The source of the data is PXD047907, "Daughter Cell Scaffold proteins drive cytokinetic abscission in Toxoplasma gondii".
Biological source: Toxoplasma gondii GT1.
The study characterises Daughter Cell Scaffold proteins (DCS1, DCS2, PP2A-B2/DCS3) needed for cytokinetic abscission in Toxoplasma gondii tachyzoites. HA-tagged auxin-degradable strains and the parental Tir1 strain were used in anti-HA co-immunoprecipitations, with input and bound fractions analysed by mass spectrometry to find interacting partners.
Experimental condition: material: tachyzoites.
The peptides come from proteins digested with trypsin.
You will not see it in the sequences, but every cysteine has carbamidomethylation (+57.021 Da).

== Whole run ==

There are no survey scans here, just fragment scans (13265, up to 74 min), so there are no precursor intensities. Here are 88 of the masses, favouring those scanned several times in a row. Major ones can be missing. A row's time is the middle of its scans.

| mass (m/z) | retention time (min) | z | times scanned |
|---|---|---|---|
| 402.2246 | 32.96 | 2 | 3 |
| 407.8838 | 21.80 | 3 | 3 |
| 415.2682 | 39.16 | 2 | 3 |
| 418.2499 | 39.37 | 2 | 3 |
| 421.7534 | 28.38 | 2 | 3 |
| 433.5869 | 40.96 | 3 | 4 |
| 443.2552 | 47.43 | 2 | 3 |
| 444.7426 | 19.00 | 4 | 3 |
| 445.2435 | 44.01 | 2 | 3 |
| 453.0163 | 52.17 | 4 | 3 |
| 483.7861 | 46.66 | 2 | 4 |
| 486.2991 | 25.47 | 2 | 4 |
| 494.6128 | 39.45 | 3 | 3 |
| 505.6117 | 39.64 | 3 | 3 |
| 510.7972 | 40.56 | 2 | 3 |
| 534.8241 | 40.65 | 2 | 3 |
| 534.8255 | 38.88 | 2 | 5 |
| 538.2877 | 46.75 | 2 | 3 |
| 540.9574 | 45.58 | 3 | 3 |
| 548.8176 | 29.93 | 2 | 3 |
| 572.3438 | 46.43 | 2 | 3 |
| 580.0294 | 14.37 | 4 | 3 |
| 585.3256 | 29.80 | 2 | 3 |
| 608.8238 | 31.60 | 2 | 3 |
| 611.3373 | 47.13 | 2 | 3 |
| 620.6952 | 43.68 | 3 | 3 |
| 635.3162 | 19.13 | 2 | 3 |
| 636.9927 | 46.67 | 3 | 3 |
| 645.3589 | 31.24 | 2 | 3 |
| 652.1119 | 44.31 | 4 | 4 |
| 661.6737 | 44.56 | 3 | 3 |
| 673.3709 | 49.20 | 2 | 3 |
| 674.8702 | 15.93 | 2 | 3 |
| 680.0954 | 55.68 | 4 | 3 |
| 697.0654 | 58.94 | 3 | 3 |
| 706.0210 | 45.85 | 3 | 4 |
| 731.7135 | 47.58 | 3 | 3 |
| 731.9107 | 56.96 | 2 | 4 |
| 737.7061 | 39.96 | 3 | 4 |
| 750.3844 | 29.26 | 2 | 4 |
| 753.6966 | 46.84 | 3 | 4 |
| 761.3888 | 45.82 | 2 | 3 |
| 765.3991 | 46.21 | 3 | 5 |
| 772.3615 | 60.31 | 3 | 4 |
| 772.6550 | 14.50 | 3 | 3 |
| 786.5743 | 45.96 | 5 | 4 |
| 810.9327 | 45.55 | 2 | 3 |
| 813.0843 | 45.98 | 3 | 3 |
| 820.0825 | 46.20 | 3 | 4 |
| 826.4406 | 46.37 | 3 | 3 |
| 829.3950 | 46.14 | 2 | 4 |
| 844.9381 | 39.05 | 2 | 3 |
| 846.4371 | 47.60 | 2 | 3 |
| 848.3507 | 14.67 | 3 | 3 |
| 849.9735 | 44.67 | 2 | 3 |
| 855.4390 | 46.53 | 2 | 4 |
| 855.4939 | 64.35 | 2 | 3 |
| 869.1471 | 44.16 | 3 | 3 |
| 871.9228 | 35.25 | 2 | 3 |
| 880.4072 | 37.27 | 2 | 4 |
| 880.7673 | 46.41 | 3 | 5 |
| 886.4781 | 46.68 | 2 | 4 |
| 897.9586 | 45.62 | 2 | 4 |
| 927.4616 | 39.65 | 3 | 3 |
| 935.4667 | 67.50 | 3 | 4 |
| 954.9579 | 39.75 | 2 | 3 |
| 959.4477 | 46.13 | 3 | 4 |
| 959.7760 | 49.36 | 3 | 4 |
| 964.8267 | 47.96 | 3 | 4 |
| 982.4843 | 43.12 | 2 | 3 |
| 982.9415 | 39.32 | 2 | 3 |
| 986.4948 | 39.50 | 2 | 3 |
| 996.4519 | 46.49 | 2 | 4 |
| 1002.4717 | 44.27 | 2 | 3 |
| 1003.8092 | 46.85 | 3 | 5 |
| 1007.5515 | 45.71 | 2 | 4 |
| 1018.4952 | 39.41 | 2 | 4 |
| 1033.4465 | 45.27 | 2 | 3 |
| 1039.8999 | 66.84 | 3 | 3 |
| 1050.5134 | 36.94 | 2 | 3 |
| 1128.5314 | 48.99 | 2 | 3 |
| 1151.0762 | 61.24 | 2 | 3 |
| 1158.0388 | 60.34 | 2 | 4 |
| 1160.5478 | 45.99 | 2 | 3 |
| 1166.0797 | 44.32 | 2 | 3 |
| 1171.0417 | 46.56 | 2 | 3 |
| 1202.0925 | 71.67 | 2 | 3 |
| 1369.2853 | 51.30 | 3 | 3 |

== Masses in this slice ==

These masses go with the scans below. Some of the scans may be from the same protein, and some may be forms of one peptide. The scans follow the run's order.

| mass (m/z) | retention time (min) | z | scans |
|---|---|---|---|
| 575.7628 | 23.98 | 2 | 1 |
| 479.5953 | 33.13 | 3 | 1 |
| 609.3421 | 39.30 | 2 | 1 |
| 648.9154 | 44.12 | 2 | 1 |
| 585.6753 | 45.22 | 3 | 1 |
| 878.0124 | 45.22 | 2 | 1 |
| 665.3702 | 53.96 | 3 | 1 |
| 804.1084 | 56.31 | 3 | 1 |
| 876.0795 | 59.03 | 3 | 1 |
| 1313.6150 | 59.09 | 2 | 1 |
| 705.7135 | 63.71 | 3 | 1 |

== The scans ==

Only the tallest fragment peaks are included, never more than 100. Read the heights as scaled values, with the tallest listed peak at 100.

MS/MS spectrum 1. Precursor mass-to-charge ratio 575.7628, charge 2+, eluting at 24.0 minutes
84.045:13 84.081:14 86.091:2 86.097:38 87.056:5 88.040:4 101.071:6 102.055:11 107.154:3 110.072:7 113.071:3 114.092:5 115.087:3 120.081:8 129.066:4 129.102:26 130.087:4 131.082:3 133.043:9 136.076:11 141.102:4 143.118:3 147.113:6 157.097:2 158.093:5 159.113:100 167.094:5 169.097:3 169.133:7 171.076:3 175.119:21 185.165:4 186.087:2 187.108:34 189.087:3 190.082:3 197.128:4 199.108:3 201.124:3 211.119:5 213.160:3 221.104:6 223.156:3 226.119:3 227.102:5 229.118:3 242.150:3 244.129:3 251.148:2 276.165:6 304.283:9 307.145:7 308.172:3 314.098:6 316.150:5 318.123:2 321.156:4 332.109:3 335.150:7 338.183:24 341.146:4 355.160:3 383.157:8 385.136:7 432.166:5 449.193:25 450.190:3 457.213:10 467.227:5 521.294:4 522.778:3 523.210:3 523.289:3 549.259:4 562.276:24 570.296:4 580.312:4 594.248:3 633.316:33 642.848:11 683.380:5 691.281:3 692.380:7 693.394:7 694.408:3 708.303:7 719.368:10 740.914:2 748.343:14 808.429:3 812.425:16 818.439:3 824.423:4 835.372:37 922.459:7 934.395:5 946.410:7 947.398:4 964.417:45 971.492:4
Assigned peaks:
175.119	y1
335.150	y2
449.193	y3
562.276	y4
633.316	y5
748.343	y6
835.372	y7
964.417	y8
187.108	b2
316.150	b3
158.093	y1-NH3
318.123	y2-NH3
432.166	y3-NH3
946.410	y8-H2O
947.398	y8-NH3
169.097	b2-H2O
159.113	a2
201.124	internal VE-CO
229.118	internal VE
314.098	internal ESD-H2O
332.109	internal ESD
84.045	E-H2O immonium
86.097	L/I immonium
87.056	N immonium
88.040	D immonium
102.055	E immonium
133.043	C(cam) immonium
Top hit: SVESDALNCR
Est. probability: 99%
From: Putative GCN1 (TGGT1_231480, S7WJ42)

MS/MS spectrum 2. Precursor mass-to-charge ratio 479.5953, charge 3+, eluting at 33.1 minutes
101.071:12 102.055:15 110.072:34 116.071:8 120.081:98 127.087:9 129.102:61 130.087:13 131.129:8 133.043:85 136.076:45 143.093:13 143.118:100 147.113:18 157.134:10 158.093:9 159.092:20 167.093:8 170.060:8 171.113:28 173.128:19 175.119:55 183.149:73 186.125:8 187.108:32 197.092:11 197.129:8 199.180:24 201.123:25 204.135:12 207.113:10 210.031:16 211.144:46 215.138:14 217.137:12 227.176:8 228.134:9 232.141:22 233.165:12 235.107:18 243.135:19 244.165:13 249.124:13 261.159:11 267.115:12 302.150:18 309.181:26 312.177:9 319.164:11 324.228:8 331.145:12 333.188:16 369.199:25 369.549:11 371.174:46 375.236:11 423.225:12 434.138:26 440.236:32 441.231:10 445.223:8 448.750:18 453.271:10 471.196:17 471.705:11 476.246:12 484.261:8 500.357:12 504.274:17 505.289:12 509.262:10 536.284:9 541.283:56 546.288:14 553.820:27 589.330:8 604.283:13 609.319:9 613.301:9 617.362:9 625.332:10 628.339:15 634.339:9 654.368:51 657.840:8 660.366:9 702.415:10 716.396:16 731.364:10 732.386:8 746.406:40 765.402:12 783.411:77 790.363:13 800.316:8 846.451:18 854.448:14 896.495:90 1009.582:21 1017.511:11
Assigned peaks:
175.119	y1
232.141	y2
369.199	y3
440.236	y4
448.750	y8^2
1009.582	y9
505.289	y9^2
553.820	y10^2
369.549	y10^3
171.113	b2
331.145	b3
541.283	b5
654.368	b6
783.411	b7
896.495	b8
158.093	y1-NH3
625.332	y11-NH3^2
765.402	b7-H2O
143.118	a2
324.228	internal PII
371.174	internal CPI
453.271	internal PIIE
484.261	internal CPII
102.055	E immonium
110.072	H immonium
133.043	C(cam) immonium
Top hit: AVCPIIELTAHGR
Est. probability: 99%
From: Putative GCN1 (TGGT1_231480, S7WJ42)

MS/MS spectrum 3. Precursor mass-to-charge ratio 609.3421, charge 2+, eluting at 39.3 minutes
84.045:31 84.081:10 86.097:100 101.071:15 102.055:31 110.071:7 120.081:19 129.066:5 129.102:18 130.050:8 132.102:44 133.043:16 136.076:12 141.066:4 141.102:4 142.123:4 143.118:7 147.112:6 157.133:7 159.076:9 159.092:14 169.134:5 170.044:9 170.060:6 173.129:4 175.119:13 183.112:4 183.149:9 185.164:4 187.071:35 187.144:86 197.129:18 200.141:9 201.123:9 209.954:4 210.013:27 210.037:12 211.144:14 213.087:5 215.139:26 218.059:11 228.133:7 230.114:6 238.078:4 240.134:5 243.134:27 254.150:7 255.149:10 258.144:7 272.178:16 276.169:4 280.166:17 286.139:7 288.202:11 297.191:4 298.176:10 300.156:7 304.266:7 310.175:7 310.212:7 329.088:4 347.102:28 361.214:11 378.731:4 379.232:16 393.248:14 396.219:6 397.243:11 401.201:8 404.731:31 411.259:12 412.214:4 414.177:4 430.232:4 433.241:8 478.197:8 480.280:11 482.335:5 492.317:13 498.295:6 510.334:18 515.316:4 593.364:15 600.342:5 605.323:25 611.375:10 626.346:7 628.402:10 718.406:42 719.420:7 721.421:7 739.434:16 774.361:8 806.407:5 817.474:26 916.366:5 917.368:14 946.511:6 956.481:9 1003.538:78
Assigned peaks:
175.119	y1
288.202	y2
605.323	y5
718.406	y6
817.474	y7
946.511	y8
1003.538	y9
215.139	b2
401.201	b4
197.129	b2-H2O
254.150	b3-H2O
187.144	a2
286.139	internal GEV
300.156	internal LGE
84.045	E-H2O immonium
86.097	L/I immonium
102.055	E immonium
Top hit: TLGEVLSTELR
Est. probability: 99%
From: Iron donor protein CyaY protein (TGGT1_262810, S7UYF3)
Probable second peptide in the scan: IPVTVTQCGEL [z=2] - y1 132.102, b2 211.144, b3 310.212, b4 411.259, y4 478.197, b6 611.375, b7 739.434, b9 956.481

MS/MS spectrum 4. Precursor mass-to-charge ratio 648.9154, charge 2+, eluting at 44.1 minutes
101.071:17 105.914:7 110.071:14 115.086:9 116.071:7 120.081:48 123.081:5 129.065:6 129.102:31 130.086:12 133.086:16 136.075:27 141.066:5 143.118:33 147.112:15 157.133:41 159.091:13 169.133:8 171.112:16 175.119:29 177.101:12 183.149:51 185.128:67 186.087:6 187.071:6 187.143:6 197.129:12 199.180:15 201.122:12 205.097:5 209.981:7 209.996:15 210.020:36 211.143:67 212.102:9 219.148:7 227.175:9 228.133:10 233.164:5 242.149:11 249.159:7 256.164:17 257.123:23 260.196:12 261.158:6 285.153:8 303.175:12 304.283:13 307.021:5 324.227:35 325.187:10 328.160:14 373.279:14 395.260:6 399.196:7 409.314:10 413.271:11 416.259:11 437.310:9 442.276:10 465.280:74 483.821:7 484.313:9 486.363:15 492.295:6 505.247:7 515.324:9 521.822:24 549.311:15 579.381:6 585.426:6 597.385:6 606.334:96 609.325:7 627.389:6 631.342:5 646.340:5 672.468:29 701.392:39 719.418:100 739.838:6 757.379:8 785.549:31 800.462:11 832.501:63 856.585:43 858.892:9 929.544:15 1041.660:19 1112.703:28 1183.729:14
Assigned peaks:
147.112	y1
260.196	y2
373.279	y3
486.363	y4
585.426	y5
672.468	y6
785.549	y7
856.585	y8
1041.660	y10
1112.703	y11
1183.729	y12
185.128	b2
256.164	b3
129.102	y1-H2O
130.086	y1-NH3
483.821	y9-H2O^2
484.313	y9-NH3^2
157.133	a2
257.123	internal AGQ
328.160	internal AAGQ
413.271	internal ISVL
101.071	Q immonium
Top hit: IAAGQAISVLLLK
Est. probability: 99%
From: Putative GCN1 (TGGT1_231480, S7WJ42)

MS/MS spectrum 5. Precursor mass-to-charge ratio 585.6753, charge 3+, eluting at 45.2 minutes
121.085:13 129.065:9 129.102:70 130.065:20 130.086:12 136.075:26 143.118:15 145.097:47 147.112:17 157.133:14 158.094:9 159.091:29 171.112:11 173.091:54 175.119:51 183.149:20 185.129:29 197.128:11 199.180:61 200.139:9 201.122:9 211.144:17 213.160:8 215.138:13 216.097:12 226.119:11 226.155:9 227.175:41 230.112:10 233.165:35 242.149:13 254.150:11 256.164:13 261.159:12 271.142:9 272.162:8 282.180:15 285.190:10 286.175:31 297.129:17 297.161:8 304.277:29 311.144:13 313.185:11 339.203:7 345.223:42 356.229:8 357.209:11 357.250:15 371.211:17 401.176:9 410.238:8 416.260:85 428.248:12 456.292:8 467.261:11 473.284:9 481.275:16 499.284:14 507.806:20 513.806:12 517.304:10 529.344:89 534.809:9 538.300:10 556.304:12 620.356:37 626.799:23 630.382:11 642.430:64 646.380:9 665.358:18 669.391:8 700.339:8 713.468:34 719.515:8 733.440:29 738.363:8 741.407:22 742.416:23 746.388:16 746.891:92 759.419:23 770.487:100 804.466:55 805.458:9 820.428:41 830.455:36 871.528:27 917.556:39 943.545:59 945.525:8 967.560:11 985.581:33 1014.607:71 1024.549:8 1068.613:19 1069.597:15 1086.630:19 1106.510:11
Assigned peaks:
175.119	y1
345.223	y3
416.260	y4
529.344	y5
642.430	y6
713.468	y7
770.487	y8
871.528	y9
985.581	y10
1086.630	y11
173.091	b2
286.175	b3
357.209	b4
428.248	b5
499.284	b6
556.304	b7
669.391	b8
158.094	y1-NH3
967.560	y10-H2O
1068.613	y11-H2O
1069.597	y11-NH3
534.809	y11-H2O^2
620.356	y13-NH3^2
339.203	b4-H2O
410.238	b5-H2O
481.275	b6-H2O
538.300	b7-H2O
1024.549	b12-H2O
145.097	a2
230.112	internal TGA
242.149	internal AGL
254.150	internal GLT-H2O
256.164	internal ALA
271.142	internal AAAG
272.162	internal GLT
313.185	internal AAGL
Top hit: TALAAAGLTNTGALIAGLR
Est. probability: 99%
From: Putative GCN1 (TGGT1_231480, S7WJ42)

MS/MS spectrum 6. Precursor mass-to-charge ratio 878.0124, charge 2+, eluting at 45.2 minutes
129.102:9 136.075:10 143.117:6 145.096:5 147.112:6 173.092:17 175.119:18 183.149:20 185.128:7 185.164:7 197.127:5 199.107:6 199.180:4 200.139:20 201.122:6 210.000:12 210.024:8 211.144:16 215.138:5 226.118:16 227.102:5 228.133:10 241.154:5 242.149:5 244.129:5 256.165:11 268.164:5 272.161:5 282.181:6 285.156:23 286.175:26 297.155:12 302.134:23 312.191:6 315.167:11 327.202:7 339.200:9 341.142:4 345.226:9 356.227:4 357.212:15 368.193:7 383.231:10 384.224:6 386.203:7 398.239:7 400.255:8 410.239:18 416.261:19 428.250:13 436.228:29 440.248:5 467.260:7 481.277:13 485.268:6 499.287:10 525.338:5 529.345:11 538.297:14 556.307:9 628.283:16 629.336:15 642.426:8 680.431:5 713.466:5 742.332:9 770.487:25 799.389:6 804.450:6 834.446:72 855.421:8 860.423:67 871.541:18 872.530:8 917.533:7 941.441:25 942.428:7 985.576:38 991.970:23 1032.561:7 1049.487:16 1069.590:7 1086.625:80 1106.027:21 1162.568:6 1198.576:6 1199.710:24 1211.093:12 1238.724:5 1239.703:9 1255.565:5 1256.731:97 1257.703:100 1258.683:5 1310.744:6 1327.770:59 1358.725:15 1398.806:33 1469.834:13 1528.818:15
Same neutral mass as scan 5, at another charge and at about the same time. Shared peaks include that scan's y4, y5, y6, y7, y8, y9, y10 and y11.
Assigned peaks:
175.119	y1
345.226	y3
416.261	y4
529.345	y5
642.426	y6
713.466	y7
770.487	y8
871.541	y9
985.576	y10
1086.625	y11
1199.710	y12
1256.731	y13
1327.770	y14
1398.806	y15
1469.834	y16
173.092	b2
286.175	b3
357.212	b4
428.250	b5
499.287	b6
556.307	b7
1069.590	y11-NH3
1238.724	y13-H2O
1239.703	y13-NH3
1310.744	y14-NH3
268.164	b3-H2O
339.200	b4-H2O
410.239	b5-H2O
481.277	b6-H2O
538.297	b7-H2O
145.096	a2
400.255	a5
185.128	internal AL
197.127	internal LT-H2O
215.138	internal LT
242.149	internal AGL
256.165	internal ALA
272.161	internal GLT
327.202	internal ALAA
386.203	internal GLTN
Top hit: TALAAAGLTNTGALIAGLR
Est. probability: 99%
From: Putative GCN1 (TGGT1_231480, S7WJ42)

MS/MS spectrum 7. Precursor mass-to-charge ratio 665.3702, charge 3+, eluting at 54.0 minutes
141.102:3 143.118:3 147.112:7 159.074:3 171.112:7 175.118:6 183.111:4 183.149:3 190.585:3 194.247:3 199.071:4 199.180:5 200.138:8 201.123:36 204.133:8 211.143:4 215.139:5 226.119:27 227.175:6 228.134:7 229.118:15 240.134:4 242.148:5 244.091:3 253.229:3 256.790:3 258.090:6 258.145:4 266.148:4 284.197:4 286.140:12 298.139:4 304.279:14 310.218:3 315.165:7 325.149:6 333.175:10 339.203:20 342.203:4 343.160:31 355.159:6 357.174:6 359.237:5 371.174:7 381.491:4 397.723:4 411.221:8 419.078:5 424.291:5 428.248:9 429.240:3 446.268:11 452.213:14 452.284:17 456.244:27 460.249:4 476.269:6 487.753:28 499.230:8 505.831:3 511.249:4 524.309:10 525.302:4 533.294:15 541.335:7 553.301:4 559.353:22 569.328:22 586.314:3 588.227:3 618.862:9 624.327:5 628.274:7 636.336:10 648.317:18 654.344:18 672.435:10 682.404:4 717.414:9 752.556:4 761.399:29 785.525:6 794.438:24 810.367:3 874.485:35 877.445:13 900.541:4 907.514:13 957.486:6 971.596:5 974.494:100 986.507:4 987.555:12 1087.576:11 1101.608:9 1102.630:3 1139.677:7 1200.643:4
Assigned peaks:
147.112	y1
476.269	y4
717.414	y6
877.445	y7
974.494	y8
487.753	y8^2
1087.576	y9
1200.643	y10
171.112	b2
286.140	b3
357.174	b4
456.244	b5
569.328	b6
794.438	b8
907.514	b9
586.314	y5-H2O
143.118	a2
258.145	a3
428.248	a5
541.335	a6
244.091	internal GDA
284.197	internal AVL
339.203	internal LPQ
343.160	internal GDAV
371.174	internal LPC
452.284	internal LPQL
499.230	internal PCLQ
628.274	internal PCLQE
Top hit: LGDAVLPQLLPCLQESLK
Est. probability: 99%
From: Putative GCN1 (TGGT1_231480, S7WJ42)

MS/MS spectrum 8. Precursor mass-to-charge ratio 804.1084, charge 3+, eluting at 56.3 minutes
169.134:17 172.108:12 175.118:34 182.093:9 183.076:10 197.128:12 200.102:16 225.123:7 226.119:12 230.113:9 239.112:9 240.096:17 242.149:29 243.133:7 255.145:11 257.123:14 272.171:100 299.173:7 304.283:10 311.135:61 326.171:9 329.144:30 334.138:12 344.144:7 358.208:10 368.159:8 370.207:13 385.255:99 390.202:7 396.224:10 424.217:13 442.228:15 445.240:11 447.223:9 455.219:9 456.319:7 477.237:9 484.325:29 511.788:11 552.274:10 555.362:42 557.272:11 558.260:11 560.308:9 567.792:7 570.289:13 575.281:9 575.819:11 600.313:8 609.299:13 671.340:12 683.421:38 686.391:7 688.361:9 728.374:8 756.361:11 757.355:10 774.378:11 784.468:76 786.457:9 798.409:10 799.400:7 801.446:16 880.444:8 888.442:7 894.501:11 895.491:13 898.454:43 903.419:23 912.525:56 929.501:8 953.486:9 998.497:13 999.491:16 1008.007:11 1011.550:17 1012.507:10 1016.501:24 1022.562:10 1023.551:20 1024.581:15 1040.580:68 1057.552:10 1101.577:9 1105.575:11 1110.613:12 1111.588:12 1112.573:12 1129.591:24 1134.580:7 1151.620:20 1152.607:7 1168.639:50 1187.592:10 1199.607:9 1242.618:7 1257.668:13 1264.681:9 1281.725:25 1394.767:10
Assigned peaks:
175.118	y1
272.171	y2
385.255	y3
484.325	y4
555.362	y5
683.421	y6
784.468	y7
912.525	y8
1040.580	y9
1168.639	y10
1281.725	y11
329.144	b3
442.228	b4
570.289	b5
774.378	b7
903.419	b8
1016.501	b9
1129.591	b10
255.145	y2-NH3
894.501	y8-H2O
895.491	y8-NH3
1022.562	y9-H2O
1023.551	y9-NH3
511.788	y9-H2O^2
1151.620	y10-NH3
575.819	y10-H2O^2
1264.681	y11-NH3
183.076	b2-H2O
311.135	b3-H2O
424.217	b4-H2O
552.274	b5-H2O
609.299	b6-H2O
756.361	b7-H2O
757.355	b7-NH3
998.497	b9-H2O
999.491	b9-NH3
1111.588	b10-H2O
1112.573	b10-NH3
225.123	internal EL-H2O
230.113	internal QT
242.149	internal QL
243.133	internal EL
257.123	internal QQ
299.173	internal LQG
334.138	internal GFE
370.207	internal QLQ
390.202	internal FEL
447.223	internal GFEL
Top hit: EAQLQGFELLLQQQTQAVLPR
Est. probability: 99%
From: Putative GCN1 (TGGT1_231480, S7WJ42)
Probable second peptide in the scan: QAPVEEFLTHFVLPDLQSPNK [z=3] - b2 200.102, y3 358.208, b4 396.224, y4 445.240, y9 1011.550, y10 1110.613

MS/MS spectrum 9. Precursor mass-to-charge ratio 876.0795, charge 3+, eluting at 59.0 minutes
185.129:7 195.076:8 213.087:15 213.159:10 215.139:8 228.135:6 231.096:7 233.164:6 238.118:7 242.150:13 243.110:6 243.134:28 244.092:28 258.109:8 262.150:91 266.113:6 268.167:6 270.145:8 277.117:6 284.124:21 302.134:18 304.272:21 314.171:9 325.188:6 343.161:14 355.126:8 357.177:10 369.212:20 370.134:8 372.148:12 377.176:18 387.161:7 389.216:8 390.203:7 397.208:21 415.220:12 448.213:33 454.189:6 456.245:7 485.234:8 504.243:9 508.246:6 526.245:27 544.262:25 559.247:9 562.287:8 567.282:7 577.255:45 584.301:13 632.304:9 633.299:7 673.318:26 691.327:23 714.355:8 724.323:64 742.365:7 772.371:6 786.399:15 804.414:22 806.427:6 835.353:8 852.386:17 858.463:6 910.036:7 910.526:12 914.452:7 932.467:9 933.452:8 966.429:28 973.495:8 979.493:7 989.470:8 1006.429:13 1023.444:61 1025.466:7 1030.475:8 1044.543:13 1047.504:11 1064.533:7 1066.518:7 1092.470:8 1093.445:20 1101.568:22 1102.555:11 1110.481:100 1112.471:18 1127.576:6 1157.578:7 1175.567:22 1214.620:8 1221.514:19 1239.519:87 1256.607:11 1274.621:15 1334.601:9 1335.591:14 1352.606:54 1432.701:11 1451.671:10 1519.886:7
Assigned peaks:
262.150	y2
377.176	y3
448.213	y4
577.255	y5
724.323	y6
852.386	y7
966.429	y8
1023.444	y9
1110.481	y10
1239.519	y11
1352.606	y12
1451.671	y13
231.096	b2
302.134	b3
415.220	b4
544.262	b5
691.327	b6
804.414	b7
932.467	b8
1047.504	b9
1175.567	b10
1274.621	b11
559.247	y5-H2O
835.353	y7-NH3
1006.429	y9-NH3
1092.470	y10-H2O
1093.445	y10-NH3
1221.514	y11-H2O
1334.601	y12-H2O
1335.591	y12-NH3
213.087	b2-H2O
284.124	b3-H2O
397.208	b4-H2O
526.245	b5-H2O
673.318	b6-H2O
786.399	b7-H2O
914.452	b8-H2O
1030.475	b9-NH3
1256.607	b11-H2O
185.129	internal AL
213.159	internal VL
215.139	internal LE-CO
228.135	internal QV
242.150	internal LQ
243.110	internal NQ
243.134	internal LE
244.092	internal QD
277.117	internal EF
314.171	internal ALE
343.161	internal DQV
357.177	internal LQD
372.148	internal QDQ
387.161	internal SGNQ
389.216	internal FLQ
390.203	internal LEF
456.245	internal DQVL
485.234	internal LQDQ
504.243	internal FLQD
Top hit: ETALEFLQDQVLESGNQFEADSR
Est. probability: 99%
From: Putative GCN1 (TGGT1_231480, S7WJ42)

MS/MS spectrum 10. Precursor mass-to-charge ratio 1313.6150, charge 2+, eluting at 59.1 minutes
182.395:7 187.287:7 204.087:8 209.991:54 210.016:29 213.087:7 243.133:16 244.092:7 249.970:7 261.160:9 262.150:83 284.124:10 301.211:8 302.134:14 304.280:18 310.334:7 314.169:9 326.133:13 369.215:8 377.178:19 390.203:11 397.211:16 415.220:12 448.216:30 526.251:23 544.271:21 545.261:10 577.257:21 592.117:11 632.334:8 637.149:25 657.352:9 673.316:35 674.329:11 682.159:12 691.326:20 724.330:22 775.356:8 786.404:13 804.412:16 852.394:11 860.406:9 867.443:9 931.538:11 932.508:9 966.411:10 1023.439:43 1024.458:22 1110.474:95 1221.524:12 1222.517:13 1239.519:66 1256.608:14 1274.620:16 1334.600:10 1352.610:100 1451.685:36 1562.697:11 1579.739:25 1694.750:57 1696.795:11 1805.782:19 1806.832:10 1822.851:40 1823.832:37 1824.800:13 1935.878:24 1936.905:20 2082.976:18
Same neutral mass as scan 9, at another charge and at about the same time. Shared peaks include scan 9's y6, y7, y8, y9, y10, y11, y12 and y13.
Assigned peaks:
262.150	y2
377.178	y3
448.216	y4
577.257	y5
724.330	y6
852.394	y7
966.411	y8
1023.439	y9
1110.474	y10
1239.519	y11
1352.610	y12
1451.685	y13
1579.739	y14
1694.750	y15
1822.851	y16
1935.878	y17
2082.976	y18
302.134	b3
415.220	b4
544.271	b5
691.326	b6
804.412	b7
1274.620	b11
1221.524	y11-H2O
1222.517	y11-NH3
1334.600	y12-H2O
1562.697	y14-NH3
1805.782	y16-NH3
213.087	b2-H2O
284.124	b3-H2O
397.211	b4-H2O
526.251	b5-H2O
673.316	b6-H2O
786.404	b7-H2O
1256.608	b11-H2O
243.133	internal LE
244.092	internal QD
261.160	internal FL
314.169	internal ALE
390.203	internal LEF
Top hit: ETALEFLQDQVLESGNQFEADSR
Est. probability: 99%
From: Putative GCN1 (TGGT1_231480, S7WJ42)

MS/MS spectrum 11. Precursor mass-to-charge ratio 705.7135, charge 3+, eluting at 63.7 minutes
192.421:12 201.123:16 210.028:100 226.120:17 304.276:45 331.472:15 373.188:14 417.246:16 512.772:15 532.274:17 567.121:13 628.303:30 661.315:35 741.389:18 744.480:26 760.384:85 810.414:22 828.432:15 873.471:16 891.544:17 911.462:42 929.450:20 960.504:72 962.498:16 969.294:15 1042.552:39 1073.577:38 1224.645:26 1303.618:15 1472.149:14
Assigned peaks:
417.246	y3
532.274	y4
661.315	y5
760.384	y6
873.471	y7
960.504	y8
1073.577	y9
628.303	b6
741.389	b7
828.432	b8
929.450	b9
1042.552	b10
810.414	b8-H2O
911.462	b9-H2O
512.772	b10-H2O^2
1224.645	b12-H2O
962.498	b18-NH3^2
201.123	internal IS
Top hit: RLDADGISTLLSIVEDELR
Est. probability: 99%
From: Putative GCN1 (TGGT1_231480, S7WJ42)

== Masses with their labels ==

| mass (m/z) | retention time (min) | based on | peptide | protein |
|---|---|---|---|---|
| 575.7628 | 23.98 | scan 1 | SVESDALNCR | Putative GCN1 (S7WJ42) |
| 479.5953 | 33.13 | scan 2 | AVCPIIELTAHGR | Putative GCN1 (S7WJ42) |
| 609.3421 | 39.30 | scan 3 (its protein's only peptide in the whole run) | TLGEVLSTELR | Iron donor protein CyaY protein (S7UYF3) (rests on one peptide) |
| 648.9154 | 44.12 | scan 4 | IAAGQAISVLLLK | Putative GCN1 (S7WJ42) |
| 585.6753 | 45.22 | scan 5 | TALAAAGLTNTGALIAGLR | Putative GCN1 (S7WJ42) |
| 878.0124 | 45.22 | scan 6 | TALAAAGLTNTGALIAGLR | Putative GCN1 (S7WJ42) |
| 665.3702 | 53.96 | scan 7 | LGDAVLPQLLPCLQESLK | Putative GCN1 (S7WJ42) |
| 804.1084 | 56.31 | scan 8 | EAQLQGFELLLQQQTQAVLPR | Putative GCN1 (S7WJ42) |
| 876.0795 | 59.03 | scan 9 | ETALEFLQDQVLESGNQFEADSR | Putative GCN1 (S7WJ42) |
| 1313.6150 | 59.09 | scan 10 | ETALEFLQDQVLESGNQFEADSR | Putative GCN1 (S7WJ42) |
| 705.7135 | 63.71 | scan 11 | RLDADGISTLLSIVEDELR | Putative GCN1 (S7WJ42) |

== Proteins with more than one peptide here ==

- Scans 1, 2, 4, 5, 6, 7, 8, 9, 10 and 11: 8 peptides of Putative GCN1 (TGGT1_231480, S7WJ42). These scans cover residues 2510-2527, 2626-2646, 2721-2752, 2822-2831, 3159-3171, 3176-3198 and 3277-3295 of its 3416 residues.